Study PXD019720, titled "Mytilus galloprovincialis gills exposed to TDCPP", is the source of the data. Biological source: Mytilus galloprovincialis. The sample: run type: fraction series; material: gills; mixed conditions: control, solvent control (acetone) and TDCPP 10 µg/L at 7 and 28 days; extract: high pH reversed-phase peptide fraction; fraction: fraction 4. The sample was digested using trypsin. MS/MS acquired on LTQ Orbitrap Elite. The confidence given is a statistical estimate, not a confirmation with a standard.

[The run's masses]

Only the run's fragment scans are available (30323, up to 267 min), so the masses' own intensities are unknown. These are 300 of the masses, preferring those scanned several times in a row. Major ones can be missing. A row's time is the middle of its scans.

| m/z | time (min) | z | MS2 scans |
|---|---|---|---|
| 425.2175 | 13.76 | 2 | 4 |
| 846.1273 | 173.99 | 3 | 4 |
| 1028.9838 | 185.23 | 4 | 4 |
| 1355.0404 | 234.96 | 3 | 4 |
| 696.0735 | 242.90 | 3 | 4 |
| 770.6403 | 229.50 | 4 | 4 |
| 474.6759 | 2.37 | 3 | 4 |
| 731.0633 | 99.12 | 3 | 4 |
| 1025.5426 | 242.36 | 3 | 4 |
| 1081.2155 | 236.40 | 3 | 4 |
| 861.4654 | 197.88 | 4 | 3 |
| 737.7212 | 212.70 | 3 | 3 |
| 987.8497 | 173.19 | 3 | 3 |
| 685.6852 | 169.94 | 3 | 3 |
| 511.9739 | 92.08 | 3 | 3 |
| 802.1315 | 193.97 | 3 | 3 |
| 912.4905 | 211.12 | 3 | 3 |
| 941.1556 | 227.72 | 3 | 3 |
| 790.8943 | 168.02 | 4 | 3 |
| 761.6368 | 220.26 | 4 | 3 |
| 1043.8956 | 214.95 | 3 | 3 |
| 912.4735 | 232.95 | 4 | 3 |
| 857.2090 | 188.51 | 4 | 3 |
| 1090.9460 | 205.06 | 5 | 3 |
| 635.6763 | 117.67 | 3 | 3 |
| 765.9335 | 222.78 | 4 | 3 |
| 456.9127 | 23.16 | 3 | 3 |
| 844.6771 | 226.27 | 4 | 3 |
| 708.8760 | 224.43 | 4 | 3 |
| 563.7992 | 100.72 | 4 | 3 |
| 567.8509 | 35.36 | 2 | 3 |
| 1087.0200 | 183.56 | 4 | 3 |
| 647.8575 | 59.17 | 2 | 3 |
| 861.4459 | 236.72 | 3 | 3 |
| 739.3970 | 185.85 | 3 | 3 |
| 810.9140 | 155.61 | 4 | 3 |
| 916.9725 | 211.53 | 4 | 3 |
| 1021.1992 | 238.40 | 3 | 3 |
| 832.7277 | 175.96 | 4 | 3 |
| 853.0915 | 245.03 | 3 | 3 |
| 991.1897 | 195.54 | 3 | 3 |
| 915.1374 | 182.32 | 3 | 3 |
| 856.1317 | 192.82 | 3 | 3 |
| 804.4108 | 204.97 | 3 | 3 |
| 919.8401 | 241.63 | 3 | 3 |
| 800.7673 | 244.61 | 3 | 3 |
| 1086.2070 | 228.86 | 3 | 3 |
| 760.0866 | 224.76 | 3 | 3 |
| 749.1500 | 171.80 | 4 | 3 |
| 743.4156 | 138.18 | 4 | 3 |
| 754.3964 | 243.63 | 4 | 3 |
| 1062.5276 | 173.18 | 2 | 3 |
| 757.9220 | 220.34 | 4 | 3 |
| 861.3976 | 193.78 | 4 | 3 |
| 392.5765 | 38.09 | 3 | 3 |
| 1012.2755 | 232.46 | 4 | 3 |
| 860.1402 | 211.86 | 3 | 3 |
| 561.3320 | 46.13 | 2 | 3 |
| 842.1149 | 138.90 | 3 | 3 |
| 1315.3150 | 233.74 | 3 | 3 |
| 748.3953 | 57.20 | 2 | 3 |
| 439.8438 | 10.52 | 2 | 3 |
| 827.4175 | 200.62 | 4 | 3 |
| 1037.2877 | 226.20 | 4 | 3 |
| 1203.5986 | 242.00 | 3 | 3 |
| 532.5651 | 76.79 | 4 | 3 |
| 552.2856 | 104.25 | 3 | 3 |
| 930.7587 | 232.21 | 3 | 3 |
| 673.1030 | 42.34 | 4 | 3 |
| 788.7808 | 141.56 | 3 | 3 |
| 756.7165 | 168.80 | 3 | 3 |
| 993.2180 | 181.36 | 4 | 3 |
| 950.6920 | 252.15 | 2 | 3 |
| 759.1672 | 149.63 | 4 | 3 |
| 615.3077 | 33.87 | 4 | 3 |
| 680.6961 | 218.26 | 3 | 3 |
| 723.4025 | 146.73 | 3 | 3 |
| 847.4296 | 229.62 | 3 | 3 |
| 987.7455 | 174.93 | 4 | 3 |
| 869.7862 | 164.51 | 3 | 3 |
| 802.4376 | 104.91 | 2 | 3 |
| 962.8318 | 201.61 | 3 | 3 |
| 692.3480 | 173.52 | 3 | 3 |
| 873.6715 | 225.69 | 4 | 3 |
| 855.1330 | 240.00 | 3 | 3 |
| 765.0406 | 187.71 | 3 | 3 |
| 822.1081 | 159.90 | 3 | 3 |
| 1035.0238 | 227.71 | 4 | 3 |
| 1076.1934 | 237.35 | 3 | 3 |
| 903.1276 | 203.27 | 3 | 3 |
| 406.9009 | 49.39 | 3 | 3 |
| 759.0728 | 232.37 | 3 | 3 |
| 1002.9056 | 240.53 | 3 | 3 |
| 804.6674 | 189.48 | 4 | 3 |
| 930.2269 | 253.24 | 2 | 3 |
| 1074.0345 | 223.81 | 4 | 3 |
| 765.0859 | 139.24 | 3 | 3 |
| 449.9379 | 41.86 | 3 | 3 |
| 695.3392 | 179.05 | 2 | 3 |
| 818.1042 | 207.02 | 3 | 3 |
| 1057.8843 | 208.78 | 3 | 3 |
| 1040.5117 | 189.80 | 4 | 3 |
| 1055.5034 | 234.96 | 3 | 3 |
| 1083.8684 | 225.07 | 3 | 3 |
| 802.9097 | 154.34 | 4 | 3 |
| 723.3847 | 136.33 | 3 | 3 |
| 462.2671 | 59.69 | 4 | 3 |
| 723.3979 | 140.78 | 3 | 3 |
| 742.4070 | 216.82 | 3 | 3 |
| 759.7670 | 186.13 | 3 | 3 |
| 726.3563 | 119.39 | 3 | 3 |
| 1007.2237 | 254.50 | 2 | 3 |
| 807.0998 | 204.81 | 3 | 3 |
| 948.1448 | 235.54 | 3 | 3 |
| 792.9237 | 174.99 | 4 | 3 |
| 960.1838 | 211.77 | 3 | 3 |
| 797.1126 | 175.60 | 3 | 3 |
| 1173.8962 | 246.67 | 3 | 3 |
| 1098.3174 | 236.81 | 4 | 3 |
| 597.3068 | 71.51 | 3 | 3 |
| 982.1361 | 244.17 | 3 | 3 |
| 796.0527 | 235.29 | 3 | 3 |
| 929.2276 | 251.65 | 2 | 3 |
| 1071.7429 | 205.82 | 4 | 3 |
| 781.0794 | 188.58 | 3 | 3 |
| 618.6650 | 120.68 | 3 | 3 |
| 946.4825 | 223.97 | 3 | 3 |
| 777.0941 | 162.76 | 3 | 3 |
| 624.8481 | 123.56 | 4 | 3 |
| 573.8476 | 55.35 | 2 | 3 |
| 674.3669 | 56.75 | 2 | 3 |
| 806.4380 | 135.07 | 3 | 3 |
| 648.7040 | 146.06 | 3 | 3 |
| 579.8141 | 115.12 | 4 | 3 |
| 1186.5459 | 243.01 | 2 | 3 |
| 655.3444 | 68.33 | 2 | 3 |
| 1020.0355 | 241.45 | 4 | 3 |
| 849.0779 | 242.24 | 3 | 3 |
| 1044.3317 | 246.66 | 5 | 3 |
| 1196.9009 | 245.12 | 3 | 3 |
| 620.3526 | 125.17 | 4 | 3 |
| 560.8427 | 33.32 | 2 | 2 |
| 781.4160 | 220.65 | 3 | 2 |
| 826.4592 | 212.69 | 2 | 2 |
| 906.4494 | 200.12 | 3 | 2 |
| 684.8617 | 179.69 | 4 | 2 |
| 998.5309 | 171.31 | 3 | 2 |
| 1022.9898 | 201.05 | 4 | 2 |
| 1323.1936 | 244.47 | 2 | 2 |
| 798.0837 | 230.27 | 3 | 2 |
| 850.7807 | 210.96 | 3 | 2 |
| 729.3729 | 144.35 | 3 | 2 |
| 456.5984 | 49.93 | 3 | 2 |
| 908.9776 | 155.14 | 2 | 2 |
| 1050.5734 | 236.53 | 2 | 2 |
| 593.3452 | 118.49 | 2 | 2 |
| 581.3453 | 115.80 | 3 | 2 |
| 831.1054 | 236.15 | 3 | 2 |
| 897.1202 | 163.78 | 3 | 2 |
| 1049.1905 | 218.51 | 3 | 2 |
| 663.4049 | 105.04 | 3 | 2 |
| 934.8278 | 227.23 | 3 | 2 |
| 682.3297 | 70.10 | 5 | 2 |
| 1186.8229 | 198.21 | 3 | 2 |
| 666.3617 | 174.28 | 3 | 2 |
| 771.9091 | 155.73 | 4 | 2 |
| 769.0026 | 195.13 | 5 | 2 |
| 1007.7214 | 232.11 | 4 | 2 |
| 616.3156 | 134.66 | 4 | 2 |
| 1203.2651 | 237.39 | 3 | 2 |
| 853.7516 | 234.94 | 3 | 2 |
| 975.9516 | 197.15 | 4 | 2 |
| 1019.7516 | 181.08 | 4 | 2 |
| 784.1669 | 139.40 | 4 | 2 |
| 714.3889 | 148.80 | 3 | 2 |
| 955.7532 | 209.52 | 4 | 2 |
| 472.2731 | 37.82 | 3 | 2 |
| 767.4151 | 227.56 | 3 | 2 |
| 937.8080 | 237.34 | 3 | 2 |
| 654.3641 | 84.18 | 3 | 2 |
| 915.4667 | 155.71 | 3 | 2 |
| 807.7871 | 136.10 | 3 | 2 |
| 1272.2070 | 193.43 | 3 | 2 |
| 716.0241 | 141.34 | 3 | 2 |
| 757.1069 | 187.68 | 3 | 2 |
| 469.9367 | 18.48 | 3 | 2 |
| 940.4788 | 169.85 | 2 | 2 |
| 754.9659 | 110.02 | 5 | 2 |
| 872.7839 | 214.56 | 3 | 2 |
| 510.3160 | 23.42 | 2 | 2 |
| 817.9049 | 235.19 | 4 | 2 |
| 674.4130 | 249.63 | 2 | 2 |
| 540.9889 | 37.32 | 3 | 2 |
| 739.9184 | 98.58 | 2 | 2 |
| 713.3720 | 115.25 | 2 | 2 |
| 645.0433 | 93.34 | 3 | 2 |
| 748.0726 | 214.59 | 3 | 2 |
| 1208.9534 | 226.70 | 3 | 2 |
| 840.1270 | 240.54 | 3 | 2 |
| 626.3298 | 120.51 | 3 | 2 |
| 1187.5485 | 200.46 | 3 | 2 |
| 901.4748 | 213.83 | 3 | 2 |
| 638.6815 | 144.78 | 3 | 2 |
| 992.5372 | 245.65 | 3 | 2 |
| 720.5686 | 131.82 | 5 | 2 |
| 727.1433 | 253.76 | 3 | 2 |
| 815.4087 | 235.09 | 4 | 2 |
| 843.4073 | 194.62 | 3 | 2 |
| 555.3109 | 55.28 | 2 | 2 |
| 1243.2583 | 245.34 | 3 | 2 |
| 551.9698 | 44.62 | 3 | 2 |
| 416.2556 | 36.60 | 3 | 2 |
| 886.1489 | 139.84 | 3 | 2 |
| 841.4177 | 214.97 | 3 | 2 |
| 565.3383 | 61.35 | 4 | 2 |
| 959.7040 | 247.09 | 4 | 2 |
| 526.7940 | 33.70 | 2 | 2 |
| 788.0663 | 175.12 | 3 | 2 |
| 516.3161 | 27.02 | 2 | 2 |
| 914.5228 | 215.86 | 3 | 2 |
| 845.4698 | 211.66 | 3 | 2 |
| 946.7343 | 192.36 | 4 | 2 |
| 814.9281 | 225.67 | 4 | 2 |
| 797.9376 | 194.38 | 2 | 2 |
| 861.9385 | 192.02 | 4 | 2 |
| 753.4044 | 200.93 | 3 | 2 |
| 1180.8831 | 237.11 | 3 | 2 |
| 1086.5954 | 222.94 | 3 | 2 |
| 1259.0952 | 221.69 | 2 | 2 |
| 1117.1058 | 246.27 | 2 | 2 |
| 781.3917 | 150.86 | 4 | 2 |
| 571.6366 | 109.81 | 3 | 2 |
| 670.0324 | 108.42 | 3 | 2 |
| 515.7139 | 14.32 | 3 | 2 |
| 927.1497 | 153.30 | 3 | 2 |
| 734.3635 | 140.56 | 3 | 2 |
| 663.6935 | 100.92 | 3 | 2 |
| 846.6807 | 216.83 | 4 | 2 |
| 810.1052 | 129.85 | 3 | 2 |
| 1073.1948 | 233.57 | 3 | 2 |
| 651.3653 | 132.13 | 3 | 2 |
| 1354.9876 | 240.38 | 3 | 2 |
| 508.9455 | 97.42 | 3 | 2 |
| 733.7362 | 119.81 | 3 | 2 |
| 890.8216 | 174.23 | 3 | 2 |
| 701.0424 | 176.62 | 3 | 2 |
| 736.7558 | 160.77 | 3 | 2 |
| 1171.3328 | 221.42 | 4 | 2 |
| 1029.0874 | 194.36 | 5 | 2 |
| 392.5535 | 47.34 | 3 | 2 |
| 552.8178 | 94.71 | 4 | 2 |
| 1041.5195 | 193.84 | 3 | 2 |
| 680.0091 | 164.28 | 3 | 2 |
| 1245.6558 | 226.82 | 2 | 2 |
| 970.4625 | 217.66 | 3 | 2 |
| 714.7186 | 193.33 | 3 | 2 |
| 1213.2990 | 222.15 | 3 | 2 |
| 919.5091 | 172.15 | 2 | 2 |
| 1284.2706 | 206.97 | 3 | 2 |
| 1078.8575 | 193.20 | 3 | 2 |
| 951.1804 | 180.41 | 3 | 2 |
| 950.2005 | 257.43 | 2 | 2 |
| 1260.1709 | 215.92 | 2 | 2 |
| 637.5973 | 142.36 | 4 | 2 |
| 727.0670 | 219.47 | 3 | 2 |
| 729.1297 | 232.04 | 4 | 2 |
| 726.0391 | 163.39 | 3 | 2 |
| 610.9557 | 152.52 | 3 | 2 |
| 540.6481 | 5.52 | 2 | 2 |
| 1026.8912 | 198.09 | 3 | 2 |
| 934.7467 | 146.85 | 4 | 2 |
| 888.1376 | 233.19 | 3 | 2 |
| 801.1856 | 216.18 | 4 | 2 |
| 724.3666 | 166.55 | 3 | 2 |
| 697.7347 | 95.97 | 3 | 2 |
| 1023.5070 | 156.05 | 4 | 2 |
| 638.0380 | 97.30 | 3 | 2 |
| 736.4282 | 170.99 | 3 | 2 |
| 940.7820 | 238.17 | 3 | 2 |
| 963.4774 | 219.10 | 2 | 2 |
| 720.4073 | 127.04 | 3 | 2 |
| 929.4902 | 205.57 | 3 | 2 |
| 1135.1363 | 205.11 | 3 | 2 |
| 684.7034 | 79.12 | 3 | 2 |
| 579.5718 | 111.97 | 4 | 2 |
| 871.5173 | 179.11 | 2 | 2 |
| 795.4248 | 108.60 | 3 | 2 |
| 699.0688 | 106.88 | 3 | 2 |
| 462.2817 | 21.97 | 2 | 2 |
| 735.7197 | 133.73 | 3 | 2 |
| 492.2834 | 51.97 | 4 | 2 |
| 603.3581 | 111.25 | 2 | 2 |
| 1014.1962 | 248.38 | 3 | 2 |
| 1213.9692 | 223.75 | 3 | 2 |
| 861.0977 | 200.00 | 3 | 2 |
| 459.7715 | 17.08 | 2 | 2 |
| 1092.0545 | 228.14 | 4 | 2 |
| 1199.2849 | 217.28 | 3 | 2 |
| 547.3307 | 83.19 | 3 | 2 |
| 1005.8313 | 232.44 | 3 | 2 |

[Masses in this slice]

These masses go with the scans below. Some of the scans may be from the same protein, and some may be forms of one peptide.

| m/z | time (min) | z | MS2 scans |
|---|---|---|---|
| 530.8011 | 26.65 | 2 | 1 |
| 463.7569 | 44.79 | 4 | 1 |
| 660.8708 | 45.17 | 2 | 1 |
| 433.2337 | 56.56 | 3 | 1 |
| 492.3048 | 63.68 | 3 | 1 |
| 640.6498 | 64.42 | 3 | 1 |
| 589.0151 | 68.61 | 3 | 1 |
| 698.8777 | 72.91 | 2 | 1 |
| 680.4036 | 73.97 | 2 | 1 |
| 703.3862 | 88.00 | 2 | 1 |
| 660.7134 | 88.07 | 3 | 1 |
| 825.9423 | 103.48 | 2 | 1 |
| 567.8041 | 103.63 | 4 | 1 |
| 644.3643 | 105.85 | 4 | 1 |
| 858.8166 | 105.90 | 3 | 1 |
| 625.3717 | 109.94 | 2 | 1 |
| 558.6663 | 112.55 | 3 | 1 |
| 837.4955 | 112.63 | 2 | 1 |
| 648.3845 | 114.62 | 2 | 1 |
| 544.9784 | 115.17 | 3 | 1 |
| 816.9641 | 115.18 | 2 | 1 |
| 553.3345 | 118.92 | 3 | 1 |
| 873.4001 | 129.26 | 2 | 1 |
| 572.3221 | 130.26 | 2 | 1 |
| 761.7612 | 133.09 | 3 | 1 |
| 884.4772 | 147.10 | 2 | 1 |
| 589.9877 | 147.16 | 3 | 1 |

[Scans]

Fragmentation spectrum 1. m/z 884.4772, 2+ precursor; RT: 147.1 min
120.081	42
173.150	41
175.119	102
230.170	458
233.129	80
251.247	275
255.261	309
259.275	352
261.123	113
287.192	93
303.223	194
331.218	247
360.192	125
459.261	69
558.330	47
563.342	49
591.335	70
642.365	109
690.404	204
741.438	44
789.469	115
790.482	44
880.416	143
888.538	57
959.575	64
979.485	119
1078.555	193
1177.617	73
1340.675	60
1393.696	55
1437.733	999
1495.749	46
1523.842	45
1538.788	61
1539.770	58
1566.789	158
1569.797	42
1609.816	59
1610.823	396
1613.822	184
Match: [TMT6plex]-TPYVVVAFQETER (0.99)
Peak labels: {"175.119": "y1", "880.416": "y7", "979.485": "y8", "1078.555": "y9", "1177.617": "y10", "1340.675": "y11", "1437.733": "y12", "331.218": "b1", "591.335": "b3", "690.404": "b4", "789.469": "b5", "888.538": "b6", "959.575": "b7", "303.223": "a1", "563.342": "a3", "233.129": "PY-CO internal", "261.123": "PY internal", "360.192": "PYV internal", "459.261": "PYVV internal", "558.330": "PYVVV internal", "120.081": "imm(F)", "230.170": "intact tag"}

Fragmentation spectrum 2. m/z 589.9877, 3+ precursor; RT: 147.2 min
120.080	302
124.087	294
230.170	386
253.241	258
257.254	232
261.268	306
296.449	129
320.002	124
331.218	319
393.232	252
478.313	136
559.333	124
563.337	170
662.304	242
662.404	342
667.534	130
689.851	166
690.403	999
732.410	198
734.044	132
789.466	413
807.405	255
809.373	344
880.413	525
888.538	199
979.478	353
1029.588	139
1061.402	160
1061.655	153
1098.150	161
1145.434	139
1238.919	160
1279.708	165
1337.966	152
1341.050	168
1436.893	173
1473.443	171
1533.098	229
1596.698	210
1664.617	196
The same neutral mass as scan 1, in a different charge state and at about the same time. The peaks in common include scan 1's b1, b4, b5, b6, y7 and y8.
Match: [TMT6plex]-TPYVVVAFQETER (0.99)
Peak labels: {"662.304": "y5", "809.373": "y6", "880.413": "y7", "979.478": "y8", "331.218": "b1", "690.403": "b4", "789.466": "b5", "888.538": "b6", "563.337": "a3", "662.404": "a4", "120.080": "imm(F)", "230.170": "intact tag"}

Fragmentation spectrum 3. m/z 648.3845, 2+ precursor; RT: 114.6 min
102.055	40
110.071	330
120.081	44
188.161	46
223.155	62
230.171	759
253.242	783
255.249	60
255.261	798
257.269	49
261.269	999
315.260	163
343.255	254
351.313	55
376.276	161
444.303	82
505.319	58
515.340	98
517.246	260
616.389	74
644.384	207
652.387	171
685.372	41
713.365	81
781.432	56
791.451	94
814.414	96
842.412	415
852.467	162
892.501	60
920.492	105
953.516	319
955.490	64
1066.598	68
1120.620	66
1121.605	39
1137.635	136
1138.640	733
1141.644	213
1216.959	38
Match: [TMT6plex]-LTAEFEK[TMT6plex] (0.95)
Peak labels: {"376.276": "y1", "505.319": "y2", "652.387": "y3", "781.432": "y4", "852.467": "y5", "953.516": "y6", "343.255": "b1", "444.303": "b2", "515.340": "b3", "644.384": "b4", "791.451": "b5", "920.492": "b6", "315.260": "a1", "616.389": "a4", "892.501": "a6", "102.055": "imm(E)", "120.081": "imm(F)", "230.171": "intact tag"}

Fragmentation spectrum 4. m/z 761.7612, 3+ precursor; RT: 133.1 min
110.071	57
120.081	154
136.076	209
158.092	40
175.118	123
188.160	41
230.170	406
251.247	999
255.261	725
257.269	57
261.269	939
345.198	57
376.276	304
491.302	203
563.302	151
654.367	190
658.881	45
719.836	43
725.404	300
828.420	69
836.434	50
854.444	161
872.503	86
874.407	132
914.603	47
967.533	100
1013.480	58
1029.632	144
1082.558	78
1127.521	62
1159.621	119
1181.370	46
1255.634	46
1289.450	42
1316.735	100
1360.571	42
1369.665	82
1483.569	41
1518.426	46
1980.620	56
Match: [TMT6plex]-DK[TMT6plex]LVDTADLEAYDK[TMT6plex] (0.99)
Peak labels: {"376.276": "y1", "491.302": "y2", "654.367": "y3", "725.404": "y4", "854.444": "y5", "967.533": "y6", "1082.558": "y7", "1369.665": "y10", "345.198": "b1", "914.603": "b4", "1029.632": "b5", "1316.735": "b8", "658.881": "b8++", "836.434": "y5-H2O", "136.076": "imm(Y)", "230.170": "intact tag"}

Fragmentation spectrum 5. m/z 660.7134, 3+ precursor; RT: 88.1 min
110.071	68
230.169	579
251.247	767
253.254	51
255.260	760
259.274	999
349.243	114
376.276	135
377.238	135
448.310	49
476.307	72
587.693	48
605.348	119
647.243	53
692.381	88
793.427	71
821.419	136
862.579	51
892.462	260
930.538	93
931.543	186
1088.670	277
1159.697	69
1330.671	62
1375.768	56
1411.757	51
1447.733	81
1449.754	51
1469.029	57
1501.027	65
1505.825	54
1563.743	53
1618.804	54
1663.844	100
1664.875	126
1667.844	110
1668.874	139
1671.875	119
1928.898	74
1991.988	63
Match: [TMT6plex]-FVESEAPEK[TMT6plex]EK[TMT6plex] (0.99)
Peak labels: {"376.276": "y1", "862.579": "y3", "1088.670": "y5", "1159.697": "y6", "1375.768": "y8", "377.238": "b1", "476.307": "b2", "605.348": "b3", "692.381": "b4", "821.419": "b5", "892.462": "b6", "349.243": "a1", "448.310": "a2", "793.427": "a5", "230.169": "intact tag"}

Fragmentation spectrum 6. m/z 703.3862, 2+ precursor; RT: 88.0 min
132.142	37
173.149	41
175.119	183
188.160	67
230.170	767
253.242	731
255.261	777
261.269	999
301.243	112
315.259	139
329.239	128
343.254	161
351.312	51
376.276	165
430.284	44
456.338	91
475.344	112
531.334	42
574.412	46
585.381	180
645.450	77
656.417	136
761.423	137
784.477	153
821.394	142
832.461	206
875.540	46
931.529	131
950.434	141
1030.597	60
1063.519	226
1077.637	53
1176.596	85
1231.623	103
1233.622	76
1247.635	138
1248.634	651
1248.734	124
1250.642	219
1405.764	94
Match: [TMT6plex]-LLEAQC[Carbamidomethyl]STVR (0.99)
Peak labels: {"175.119": "y1", "821.394": "y7", "950.434": "y8", "1063.519": "y9", "343.254": "b1", "456.338": "b2", "585.381": "b3", "656.417": "b4", "784.477": "b5", "315.259": "a1", "1405.764": "parent", "230.170": "intact tag"}
Probably mixed in: [TMT6plex]-VTTTEAVVK[TMT6plex] (2+, m/z 703.44): y1 376.276, b2 430.284, y2 475.344, b3 531.334, y3 574.412, y4 645.450, b5 761.423, b6 832.461, y6 875.540, b7 931.529, b8 1030.597, y8 1077.637

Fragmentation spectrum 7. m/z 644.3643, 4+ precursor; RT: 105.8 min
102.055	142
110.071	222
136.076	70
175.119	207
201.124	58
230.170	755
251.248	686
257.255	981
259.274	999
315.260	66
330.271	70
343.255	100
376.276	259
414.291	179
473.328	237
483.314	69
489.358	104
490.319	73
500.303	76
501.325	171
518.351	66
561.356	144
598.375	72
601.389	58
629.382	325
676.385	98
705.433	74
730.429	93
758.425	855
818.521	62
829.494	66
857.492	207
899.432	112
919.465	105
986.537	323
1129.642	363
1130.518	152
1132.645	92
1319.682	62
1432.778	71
Match: [TMT6plex]-LASQEVELAQK[TMT6plex]NEDANK[TMT6plex] (0.99)
Peak labels: {"376.276": "y1", "490.319": "y2", "561.356": "y3", "676.385": "y4", "919.465": "y6", "343.255": "b1", "414.291": "b2", "501.325": "b3", "629.382": "b4", "758.425": "b5", "857.492": "b6", "986.537": "b7", "483.314": "b3-H2O", "315.260": "a1", "473.328": "a3", "601.389": "a4", "730.429": "a5", "829.494": "a6", "102.055": "imm(E)", "230.170": "intact tag"}

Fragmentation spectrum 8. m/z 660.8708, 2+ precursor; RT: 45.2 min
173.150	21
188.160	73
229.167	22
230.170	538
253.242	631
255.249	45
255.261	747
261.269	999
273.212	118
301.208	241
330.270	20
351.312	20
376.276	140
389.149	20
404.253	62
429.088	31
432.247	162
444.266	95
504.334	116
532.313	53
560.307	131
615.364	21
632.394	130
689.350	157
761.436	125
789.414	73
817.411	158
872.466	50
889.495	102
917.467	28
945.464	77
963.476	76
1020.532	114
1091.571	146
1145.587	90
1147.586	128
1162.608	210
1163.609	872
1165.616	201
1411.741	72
Match: [TMT6plex]-AMQEQQK[TMT6plex] (0.99)
Peak labels: {"376.276": "y1", "504.334": "y2", "632.394": "y3", "761.436": "y4", "889.495": "y5", "1020.532": "y6", "301.208": "b1", "432.247": "b2", "560.307": "b3", "689.350": "b4", "817.411": "b5", "945.464": "b6", "615.364": "y3-NH3", "872.466": "y5-NH3", "273.212": "a1", "404.253": "a2", "532.313": "a3", "789.414": "a5", "917.467": "a6", "389.149": "MQE internal", "230.170": "intact tag"}

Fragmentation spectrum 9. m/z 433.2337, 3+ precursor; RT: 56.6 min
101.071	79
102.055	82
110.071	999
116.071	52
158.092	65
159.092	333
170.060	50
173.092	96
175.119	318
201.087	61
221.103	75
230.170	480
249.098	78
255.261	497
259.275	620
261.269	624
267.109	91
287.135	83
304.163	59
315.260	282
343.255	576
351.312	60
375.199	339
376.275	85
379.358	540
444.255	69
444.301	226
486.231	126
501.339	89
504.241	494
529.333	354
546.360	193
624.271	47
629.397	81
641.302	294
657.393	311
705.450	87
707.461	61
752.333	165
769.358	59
Match: [TMT6plex]-LWQHEAER (0.99)
Peak labels: {"175.119": "y1", "304.163": "y2", "375.199": "y3", "504.241": "y4", "641.302": "y5", "769.358": "y6", "343.255": "b1", "529.333": "b2", "657.393": "b3", "158.092": "y1-NH3", "287.135": "y2-NH3", "486.231": "y4-H2O", "624.271": "y5-NH3", "752.333": "y6-NH3", "315.260": "a1", "501.339": "a2", "629.397": "a3", "173.092": "EA-CO internal", "201.087": "EA internal", "249.098": "HE-H2O internal", "267.109": "HE internal", "101.071": "imm(Q)", "102.055": "imm(E)", "110.071": "imm(H)", "159.092": "imm(W)", "230.170": "intact tag"}

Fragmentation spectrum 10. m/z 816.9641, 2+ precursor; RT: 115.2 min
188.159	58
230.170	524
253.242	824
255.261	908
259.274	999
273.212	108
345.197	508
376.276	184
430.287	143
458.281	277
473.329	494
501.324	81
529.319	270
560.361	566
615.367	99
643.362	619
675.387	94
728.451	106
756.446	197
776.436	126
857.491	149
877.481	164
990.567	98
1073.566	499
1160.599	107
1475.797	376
Match: [TMT6plex]-DLANLTTDSPK[TMT6plex] (0.99)
Peak labels: {"376.276": "y1", "473.329": "y2", "560.361": "y3", "675.387": "y4", "776.436": "y5", "877.481": "y6", "990.567": "y7", "345.197": "b1", "458.281": "b2", "529.319": "b3", "643.362": "b4", "756.446": "b5", "857.491": "b6", "1073.566": "b8", "1160.599": "b9", "430.287": "a2", "501.324": "a3", "615.367": "a4", "728.451": "a5", "230.170": "intact tag"}

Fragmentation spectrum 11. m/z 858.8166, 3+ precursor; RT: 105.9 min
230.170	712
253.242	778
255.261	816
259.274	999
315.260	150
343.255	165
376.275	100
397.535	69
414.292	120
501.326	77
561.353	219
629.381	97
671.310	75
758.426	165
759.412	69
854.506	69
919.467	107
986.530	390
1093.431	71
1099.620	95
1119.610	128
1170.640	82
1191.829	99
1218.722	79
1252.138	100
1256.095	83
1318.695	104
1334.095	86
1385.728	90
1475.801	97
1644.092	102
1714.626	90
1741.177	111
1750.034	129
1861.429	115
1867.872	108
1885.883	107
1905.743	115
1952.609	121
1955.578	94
Same neutral mass as scan 7, in a different charge state and at about the same time. Shared peaks include that scan's b2, b3, b4, b5, b7, y1, y3 and y6.
Match: [TMT6plex]-LASQEVELAQK[TMT6plex]NEDANK[TMT6plex] (0.99)
Peak labels: {"376.275": "y1", "561.353": "y3", "919.467": "y6", "1475.801": "y9", "343.255": "b1", "414.292": "b2", "501.326": "b3", "629.381": "b4", "758.426": "b5", "986.530": "b7", "1099.620": "b8", "1170.640": "b9", "315.260": "a1", "230.170": "intact tag"}

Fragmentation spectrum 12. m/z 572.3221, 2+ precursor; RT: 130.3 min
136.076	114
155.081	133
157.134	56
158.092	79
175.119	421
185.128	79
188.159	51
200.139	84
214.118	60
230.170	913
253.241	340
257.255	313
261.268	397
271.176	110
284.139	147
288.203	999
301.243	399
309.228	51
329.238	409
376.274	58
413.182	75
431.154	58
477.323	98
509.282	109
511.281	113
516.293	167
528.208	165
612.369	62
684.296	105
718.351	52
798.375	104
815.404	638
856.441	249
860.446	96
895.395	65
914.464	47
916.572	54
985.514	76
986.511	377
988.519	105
Match: [TMT6plex]-VPWEDLR (0.99)
Peak labels: {"175.119": "y1", "288.203": "y2", "718.351": "y5", "815.404": "y6", "329.238": "b1", "612.369": "b3", "856.441": "b5", "158.092": "y1-NH3", "271.176": "y2-NH3", "798.375": "y6-NH3", "301.243": "a1", "284.139": "PW internal", "413.182": "PWE internal", "431.154": "WED internal", "528.208": "PWED internal", "230.170": "intact tag"}

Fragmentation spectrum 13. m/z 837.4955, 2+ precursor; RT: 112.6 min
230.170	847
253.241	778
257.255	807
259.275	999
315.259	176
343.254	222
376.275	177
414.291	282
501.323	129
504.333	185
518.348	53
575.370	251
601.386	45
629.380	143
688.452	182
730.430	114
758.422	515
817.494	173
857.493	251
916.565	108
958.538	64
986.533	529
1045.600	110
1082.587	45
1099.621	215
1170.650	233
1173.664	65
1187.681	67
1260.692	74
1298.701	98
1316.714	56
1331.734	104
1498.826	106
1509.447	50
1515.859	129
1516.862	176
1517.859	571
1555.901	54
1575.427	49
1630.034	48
Relative to scan 11, this peptide measures about 900.45 Da lighter. Recurring here: scan 11's b2, b3, b4, b5, b7, b8, b9 and y1.
Match: [TMT6plex]-LASQEVELAQK[TMT6plex] (0.99)
Peak labels: {"376.275": "y1", "504.333": "y2", "575.370": "y3", "688.452": "y4", "817.494": "y5", "916.565": "y6", "1045.600": "y7", "1173.664": "y8", "1260.692": "y9", "1331.734": "y10", "343.254": "b1", "414.291": "b2", "501.323": "b3", "629.380": "b4", "758.422": "b5", "857.493": "b6", "986.533": "b7", "1099.621": "b8", "1170.650": "b9", "1298.701": "b10", "1082.587": "b8-NH3", "315.259": "a1", "601.386": "a4", "730.430": "a5", "958.538": "a7", "230.170": "intact tag"}

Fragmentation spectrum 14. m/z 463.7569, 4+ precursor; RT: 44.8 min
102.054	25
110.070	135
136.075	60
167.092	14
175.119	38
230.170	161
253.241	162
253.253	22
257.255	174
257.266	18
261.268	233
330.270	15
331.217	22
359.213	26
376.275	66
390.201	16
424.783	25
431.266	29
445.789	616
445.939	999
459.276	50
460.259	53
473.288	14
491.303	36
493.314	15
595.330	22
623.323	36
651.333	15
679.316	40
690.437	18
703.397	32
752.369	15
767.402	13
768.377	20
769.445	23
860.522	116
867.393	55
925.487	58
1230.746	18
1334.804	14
Match: [TMT6plex]-ETYEDHK[TMT6plex]DK[TMT6plex] (0.99)
Peak labels: {"376.275": "y1", "491.303": "y2", "424.783": "y3++", "493.314": "y4++", "359.213": "b1", "460.259": "b2", "623.323": "b3", "752.369": "b4", "867.393": "b5", "473.288": "y2-H2O", "331.217": "a1", "595.330": "a3", "102.054": "imm(E)", "110.070": "imm(H)", "136.075": "imm(Y)", "230.170": "intact tag"}

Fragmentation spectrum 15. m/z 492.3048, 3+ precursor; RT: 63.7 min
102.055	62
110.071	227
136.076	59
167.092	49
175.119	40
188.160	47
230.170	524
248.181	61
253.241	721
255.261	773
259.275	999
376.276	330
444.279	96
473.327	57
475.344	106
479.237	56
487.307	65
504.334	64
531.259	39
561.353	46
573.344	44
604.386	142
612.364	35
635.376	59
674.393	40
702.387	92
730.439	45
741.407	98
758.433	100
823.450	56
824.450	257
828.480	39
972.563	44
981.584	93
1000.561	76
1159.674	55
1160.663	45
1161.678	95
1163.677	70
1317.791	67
Match: [TMT6plex]-RTAAEIEVK[TMT6plex] (0.85)
Peak labels: {"376.276": "y1", "475.344": "y2", "604.386": "y3", "758.433": "b5", "1000.561": "b7", "612.364": "b4-NH3", "741.407": "b5-NH3", "730.439": "a5", "972.563": "a7", "102.055": "imm(E)", "230.170": "intact tag"}

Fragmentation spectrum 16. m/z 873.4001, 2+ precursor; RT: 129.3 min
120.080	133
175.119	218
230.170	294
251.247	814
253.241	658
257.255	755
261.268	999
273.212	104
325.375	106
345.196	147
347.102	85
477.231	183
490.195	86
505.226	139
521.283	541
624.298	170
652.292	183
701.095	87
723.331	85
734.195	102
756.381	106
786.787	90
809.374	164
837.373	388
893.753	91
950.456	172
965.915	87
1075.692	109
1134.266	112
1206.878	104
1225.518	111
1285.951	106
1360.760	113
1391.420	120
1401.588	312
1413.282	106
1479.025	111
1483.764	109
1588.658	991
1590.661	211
Match: [TMT6plex]-DC[Carbamidomethyl]FANIC[Carbamidomethyl]DAQFR (0.99)
Peak labels: {"175.119": "y1", "521.283": "y4", "1401.588": "y11", "345.196": "b1", "505.226": "b2", "652.292": "b3", "723.331": "b4", "837.373": "b5", "950.456": "b6", "1225.518": "b8", "477.231": "a2", "624.298": "a3", "809.374": "a5", "347.102": "C[Carbamidomethyl]DA internal", "120.080": "imm(F)", "230.170": "intact tag"}

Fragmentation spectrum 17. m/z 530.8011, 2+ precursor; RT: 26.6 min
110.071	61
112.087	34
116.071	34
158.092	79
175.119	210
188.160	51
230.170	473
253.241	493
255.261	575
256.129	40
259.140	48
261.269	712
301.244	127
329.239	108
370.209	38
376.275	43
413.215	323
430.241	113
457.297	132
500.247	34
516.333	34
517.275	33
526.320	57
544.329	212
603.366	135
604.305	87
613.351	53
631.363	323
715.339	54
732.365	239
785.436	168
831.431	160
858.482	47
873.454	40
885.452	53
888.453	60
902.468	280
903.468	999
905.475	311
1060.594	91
Match: [TMT6plex]-VQSSPGTR (0.99)
Peak labels: {"175.119": "y1", "430.241": "y4", "517.275": "y5", "259.140": "y5++", "604.305": "y6", "732.365": "y7", "329.239": "b1", "457.297": "b2", "544.329": "b3", "631.363": "b4", "785.436": "b6", "158.092": "y1-NH3", "413.215": "y4-NH3", "500.247": "y5-NH3", "715.339": "y7-NH3", "526.320": "b3-H2O", "613.351": "b4-H2O", "301.244": "a1", "516.333": "a3", "603.366": "a4", "1060.594": "parent", "256.129": "PGT internal", "112.087": "imm(R-NH3)", "230.170": "intact tag"}

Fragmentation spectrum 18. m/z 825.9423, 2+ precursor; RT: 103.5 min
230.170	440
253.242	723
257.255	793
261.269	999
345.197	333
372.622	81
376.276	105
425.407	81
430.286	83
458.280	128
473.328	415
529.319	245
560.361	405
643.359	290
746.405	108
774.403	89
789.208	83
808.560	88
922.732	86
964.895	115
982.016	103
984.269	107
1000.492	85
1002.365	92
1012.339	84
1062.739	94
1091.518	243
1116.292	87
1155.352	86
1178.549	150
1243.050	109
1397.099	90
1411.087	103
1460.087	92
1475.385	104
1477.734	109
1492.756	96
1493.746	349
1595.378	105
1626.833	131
Match: [TMT6plex]-DLANMTTDSPK[TMT6plex] (0.99)
Peak labels: {"376.276": "y1", "473.328": "y2", "560.361": "y3", "345.197": "b1", "458.280": "b2", "529.319": "b3", "643.359": "b4", "774.403": "b5", "1091.518": "b8", "1178.549": "b9", "430.286": "a2", "746.405": "a5", "230.170": "intact tag"}

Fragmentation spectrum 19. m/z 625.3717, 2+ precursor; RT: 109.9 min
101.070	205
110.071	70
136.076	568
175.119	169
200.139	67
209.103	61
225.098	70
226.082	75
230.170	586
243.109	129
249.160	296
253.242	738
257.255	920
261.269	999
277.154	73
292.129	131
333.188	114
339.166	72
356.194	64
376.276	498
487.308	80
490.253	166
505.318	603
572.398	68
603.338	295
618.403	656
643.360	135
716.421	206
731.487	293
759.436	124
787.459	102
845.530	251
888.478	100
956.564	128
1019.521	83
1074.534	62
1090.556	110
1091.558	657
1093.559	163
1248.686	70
Match: LYQNLLEK[TMT6plex] (0.99)
Peak labels: {"376.276": "y1", "505.318": "y2", "618.403": "y3", "731.487": "y4", "845.530": "y5", "277.154": "b2", "487.308": "y2-H2O", "956.564": "y6-NH3", "249.160": "a2", "356.194": "QNL internal", "101.070": "imm(Q)", "136.076": "imm(Y)", "230.170": "intact tag"}

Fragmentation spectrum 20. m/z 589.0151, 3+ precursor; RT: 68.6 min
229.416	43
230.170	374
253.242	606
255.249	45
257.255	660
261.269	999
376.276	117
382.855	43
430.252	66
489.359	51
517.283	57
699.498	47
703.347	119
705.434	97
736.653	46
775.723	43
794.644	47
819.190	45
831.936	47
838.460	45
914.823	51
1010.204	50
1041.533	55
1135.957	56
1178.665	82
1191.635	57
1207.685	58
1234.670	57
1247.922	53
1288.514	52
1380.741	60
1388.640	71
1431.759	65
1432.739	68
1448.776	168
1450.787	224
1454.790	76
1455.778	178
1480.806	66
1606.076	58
Match: [TMT6plex]-AESADK[TMT6plex]SELK[TMT6plex] (0.90)
Peak labels: {"376.276": "y1", "489.359": "y2", "705.434": "y4", "430.252": "b2", "517.283": "b3", "703.347": "b5", "230.170": "intact tag"}

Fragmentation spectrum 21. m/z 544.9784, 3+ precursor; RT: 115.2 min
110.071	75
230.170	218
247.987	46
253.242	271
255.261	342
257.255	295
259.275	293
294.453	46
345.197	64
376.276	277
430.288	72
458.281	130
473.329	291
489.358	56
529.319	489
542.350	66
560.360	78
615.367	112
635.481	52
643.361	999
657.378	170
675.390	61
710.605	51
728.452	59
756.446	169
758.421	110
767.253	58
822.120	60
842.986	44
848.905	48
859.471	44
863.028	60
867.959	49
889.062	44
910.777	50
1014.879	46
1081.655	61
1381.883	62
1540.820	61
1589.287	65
Same neutral mass as scan 10, in a different charge state and at about the same time. Shared peaks include that scan's b2, b3, b4, b5, y1, y2, y3 and y4.
Match: [TMT6plex]-DLANLTTDSPK[TMT6plex] (0.99)
Peak labels: {"376.276": "y1", "473.329": "y2", "560.360": "y3", "675.390": "y4", "345.197": "b1", "458.281": "b2", "529.319": "b3", "643.361": "b4", "756.446": "b5", "542.350": "y3-H2O", "657.378": "y4-H2O", "758.421": "y5-H2O", "859.471": "y6-H2O", "430.288": "a2", "615.367": "a4", "728.452": "a5", "230.170": "intact tag"}

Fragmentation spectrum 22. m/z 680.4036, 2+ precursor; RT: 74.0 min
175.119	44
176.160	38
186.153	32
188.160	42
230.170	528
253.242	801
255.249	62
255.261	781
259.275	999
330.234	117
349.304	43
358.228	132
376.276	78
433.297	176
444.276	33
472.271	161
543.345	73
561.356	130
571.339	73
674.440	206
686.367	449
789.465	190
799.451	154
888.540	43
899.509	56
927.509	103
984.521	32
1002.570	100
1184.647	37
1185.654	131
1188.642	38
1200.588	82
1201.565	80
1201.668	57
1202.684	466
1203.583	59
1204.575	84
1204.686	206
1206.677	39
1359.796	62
Match: [TMT6plex]-QNVDLQGK[TMT6plex] (0.99)
Peak labels: {"376.276": "y1", "433.297": "y2", "561.356": "y3", "674.440": "y4", "789.465": "y5", "888.540": "y6", "1002.570": "y7", "358.228": "b1", "472.271": "b2", "571.339": "b3", "686.367": "b4", "799.451": "b5", "927.509": "b6", "330.234": "a1", "444.276": "a2", "543.345": "a3", "899.509": "a6", "1359.796": "parent", "230.170": "intact tag"}

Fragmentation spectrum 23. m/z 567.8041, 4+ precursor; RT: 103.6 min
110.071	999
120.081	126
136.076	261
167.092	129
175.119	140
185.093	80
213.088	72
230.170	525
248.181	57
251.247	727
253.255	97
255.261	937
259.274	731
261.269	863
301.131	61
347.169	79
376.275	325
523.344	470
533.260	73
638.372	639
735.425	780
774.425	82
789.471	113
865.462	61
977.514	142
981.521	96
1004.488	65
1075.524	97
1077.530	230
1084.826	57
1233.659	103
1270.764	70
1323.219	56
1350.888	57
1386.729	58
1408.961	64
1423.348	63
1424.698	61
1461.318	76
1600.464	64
Match: [TMT6plex]-MGDK[TMT6plex]EVDYHPDFK[TMT6plex] (0.99)
Peak labels: {"376.275": "y1", "523.344": "y2", "638.372": "y3", "735.425": "y4", "533.260": "b3", "1233.659": "b7", "110.071": "imm(H)", "120.081": "imm(F)", "136.076": "imm(Y)", "230.170": "intact tag"}

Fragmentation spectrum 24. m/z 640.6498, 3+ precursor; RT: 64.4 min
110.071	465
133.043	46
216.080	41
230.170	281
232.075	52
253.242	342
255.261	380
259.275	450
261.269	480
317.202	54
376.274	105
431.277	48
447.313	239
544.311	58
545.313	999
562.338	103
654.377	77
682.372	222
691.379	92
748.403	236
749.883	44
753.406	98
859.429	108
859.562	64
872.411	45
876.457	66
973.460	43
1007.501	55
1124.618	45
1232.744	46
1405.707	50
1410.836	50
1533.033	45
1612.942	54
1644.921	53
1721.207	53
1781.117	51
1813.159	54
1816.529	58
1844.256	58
Match: [TMT6plex]-SIDHAC[Carbamidomethyl]MQGEDAK[TMT6plex] (0.99)
Peak labels: {"376.274": "y1", "447.313": "y2", "562.338": "y3", "691.379": "y4", "748.403": "y5", "876.457": "y6", "1007.501": "y7", "317.202": "b1", "545.313": "b3", "682.372": "b4", "753.406": "b5", "859.429": "y6-NH3", "654.377": "a4", "232.075": "AC[Carbamidomethyl] internal", "110.071": "imm(H)", "133.043": "imm(C(cam))", "230.170": "intact tag"}

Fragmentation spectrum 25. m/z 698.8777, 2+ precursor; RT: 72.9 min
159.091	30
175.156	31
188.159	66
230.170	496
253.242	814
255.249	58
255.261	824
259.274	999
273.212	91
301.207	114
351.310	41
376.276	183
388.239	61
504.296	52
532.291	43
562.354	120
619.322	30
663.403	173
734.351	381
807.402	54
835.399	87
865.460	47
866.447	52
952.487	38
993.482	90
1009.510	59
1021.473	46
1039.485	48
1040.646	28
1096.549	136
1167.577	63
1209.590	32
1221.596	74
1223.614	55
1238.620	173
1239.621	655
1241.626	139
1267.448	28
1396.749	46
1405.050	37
Match: [TMT6plex]-ASGSSDTWK[TMT6plex] (0.99)
Peak labels: {"376.276": "y1", "562.354": "y2", "663.403": "y3", "865.460": "y5", "952.487": "y6", "1009.510": "y7", "1096.549": "y8", "301.207": "b1", "388.239": "b2", "532.291": "b4", "619.322": "b5", "734.351": "b6", "835.399": "b7", "1021.473": "b8", "273.212": "a1", "504.296": "a4", "807.402": "a7", "993.482": "a8", "1396.749": "parent", "159.091": "imm(W)", "230.170": "intact tag"}

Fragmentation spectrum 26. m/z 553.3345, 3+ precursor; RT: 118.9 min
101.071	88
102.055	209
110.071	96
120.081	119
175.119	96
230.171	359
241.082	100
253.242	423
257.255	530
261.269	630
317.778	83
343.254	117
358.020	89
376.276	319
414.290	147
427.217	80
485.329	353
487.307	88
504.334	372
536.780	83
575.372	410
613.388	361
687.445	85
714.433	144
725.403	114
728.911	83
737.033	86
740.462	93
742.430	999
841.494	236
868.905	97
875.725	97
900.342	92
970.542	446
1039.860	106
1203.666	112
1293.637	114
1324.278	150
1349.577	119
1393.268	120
Match: [TMT6plex]-LAAQEVELAQK[TMT6plex] (0.99)
Peak labels: {"376.276": "y1", "504.334": "y2", "575.372": "y3", "343.254": "b1", "414.290": "b2", "485.329": "b3", "613.388": "b4", "742.430": "b5", "841.494": "b6", "970.542": "b7", "487.307": "y2-NH3", "725.403": "b5-NH3", "714.433": "a5", "101.071": "imm(Q)", "102.055": "imm(E)", "230.171": "intact tag"}

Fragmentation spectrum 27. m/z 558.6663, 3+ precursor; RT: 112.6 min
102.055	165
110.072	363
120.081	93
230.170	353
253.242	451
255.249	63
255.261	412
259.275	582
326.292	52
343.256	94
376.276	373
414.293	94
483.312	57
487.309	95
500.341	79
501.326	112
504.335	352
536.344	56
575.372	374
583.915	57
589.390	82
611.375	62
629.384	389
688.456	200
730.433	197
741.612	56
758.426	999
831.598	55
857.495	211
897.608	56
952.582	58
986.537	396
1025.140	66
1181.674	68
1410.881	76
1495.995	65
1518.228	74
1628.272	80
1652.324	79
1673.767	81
The same neutral mass as scan 13, at another charge and at about the same time. Recurring here: scan 13's b4, b5, b6, b7, y1, y2, y3 and y4.
Match: [TMT6plex]-LASQEVELAQK[TMT6plex] (0.99)
Peak labels: {"376.276": "y1", "504.335": "y2", "575.372": "y3", "688.456": "y4", "343.256": "b1", "414.293": "b2", "501.326": "b3", "629.384": "b4", "758.426": "b5", "857.495": "b6", "986.537": "b7", "487.309": "y2-NH3", "483.312": "b3-H2O", "611.375": "b4-H2O", "730.433": "a5", "102.055": "imm(E)", "230.170": "intact tag"}

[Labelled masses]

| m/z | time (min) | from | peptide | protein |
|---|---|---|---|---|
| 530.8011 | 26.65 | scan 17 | [TMT6plex]-VQSSPGTR | Proteasomal ubiquitin receptor ADRM1 (A0A8B6FA13) |
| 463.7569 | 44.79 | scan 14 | [TMT6plex]-ETYEDHK[TMT6plex]DK[TMT6plex] | Dynein heavy chain, axonemal (A0A8B6DPS1) (or a close relative) |
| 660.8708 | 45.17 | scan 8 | [TMT6plex]-AMQEQQK[TMT6plex] | Proteasomal ubiquitin receptor ADRM1 (A0A8B6FA13) |
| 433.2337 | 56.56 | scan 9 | [TMT6plex]-LWQHEAER | Dynein heavy chain, axonemal (A0A8B6DPS1) |
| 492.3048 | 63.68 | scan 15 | [TMT6plex]-RTAAEIEVK[TMT6plex] | Dynein heavy chain, axonemal (A0A8B6DPS1) |
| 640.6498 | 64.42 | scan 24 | [TMT6plex]-SIDHAC[Carbamidomethyl]MQGEDAK[TMT6plex] | Dynein heavy chain, axonemal (A0A8B6DPS1) |
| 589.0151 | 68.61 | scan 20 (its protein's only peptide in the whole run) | [TMT6plex]-AESADK[TMT6plex]SELK[TMT6plex] | Prefoldin subunit 3 (A0A8B6GC26) (rests on one peptide) |
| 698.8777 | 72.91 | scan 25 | [TMT6plex]-ASGSSDTWK[TMT6plex] | Dynein heavy chain, axonemal (A0A8B6DPS1) |
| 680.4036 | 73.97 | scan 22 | [TMT6plex]-QNVDLQGK[TMT6plex] | Dynein heavy chain, axonemal (A0A8B6DPS1) |
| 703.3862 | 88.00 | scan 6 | [TMT6plex]-LLEAQC[Carbamidomethyl]STVR | a variant or close relative of Dynein heavy chain, axonemal (A0A8B6DPS1) |
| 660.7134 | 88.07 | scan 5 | [TMT6plex]-FVESEAPEK[TMT6plex]EK[TMT6plex] | Dynein heavy chain, axonemal (A0A8B6DPS1) |
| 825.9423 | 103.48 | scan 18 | [TMT6plex]-DLANMTTDSPK[TMT6plex] | a variant or close relative of Dynein heavy chain, axonemal (A0A8B6DPS1) |
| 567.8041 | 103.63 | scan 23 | [TMT6plex]-MGDK[TMT6plex]EVDYHPDFK[TMT6plex] | Dynein heavy chain, axonemal (A0A8B6DPS1) |
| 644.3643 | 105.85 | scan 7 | [TMT6plex]-LASQEVELAQK[TMT6plex]NEDANK[TMT6plex] | Dynein heavy chain, axonemal (A0A8B6DPS1) |
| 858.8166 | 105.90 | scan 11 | [TMT6plex]-LASQEVELAQK[TMT6plex]NEDANK[TMT6plex] | Dynein heavy chain, axonemal (A0A8B6DPS1) |
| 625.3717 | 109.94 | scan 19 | LYQNLLEK[TMT6plex] | Dynein heavy chain, axonemal (A0A8B6DPS1) |
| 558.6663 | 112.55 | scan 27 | [TMT6plex]-LASQEVELAQK[TMT6plex] | Dynein heavy chain, axonemal (A0A8B6DPS1) |
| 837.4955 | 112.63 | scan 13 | [TMT6plex]-LASQEVELAQK[TMT6plex] | Dynein heavy chain, axonemal (A0A8B6DPS1) |
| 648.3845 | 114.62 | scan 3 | [TMT6plex]-LTAEFEK[TMT6plex] | Dynein heavy chain, axonemal (A0A8B6DPS1) |
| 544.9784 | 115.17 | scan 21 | [TMT6plex]-DLANLTTDSPK[TMT6plex] | Dynein heavy chain, axonemal (A0A8B6DPS1) |
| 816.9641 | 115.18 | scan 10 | [TMT6plex]-DLANLTTDSPK[TMT6plex] | Dynein heavy chain, axonemal (A0A8B6DPS1) |
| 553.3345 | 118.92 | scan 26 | [TMT6plex]-LAAQEVELAQK[TMT6plex] | a variant or close relative of Dynein heavy chain, axonemal (A0A8B6DPS1) |
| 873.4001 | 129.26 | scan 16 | [TMT6plex]-DC[Carbamidomethyl]FANIC[Carbamidomethyl]DAQFR | Dynein heavy chain, axonemal (A0A8B6DPS1) |
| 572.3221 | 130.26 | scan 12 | [TMT6plex]-VPWEDLR | Dynein heavy chain, axonemal (A0A8B6DPS1) |
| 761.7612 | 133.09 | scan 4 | [TMT6plex]-DK[TMT6plex]LVDTADLEAYDK[TMT6plex] | Dynein heavy chain, axonemal (A0A8B6DPS1) |
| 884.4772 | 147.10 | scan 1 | [TMT6plex]-TPYVVVAFQETER | Dynein heavy chain, axonemal (A0A8B6DPS1) |
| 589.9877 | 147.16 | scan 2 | [TMT6plex]-TPYVVVAFQETER | Dynein heavy chain, axonemal (A0A8B6DPS1) |

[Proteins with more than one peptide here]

- Scans 1, 2, 3, 4, 5, 6, 7, 9, 10, 11, 12, 13, 14, 15, 16, 18, 19, 21, 22, 23, 24, 25, 26 and 27: 20 peptides of Dynein heavy chain, axonemal (MGAL_10B063050, A0A8B6DPS1) or of its close relatives.
- Scans 8 and 17: 2 peptides of Proteasomal ubiquitin receptor ADRM1 (MGAL_10B066593, A0A8B6FA13). These scans cover residues 199-206 and 373-379 of its 391 residues.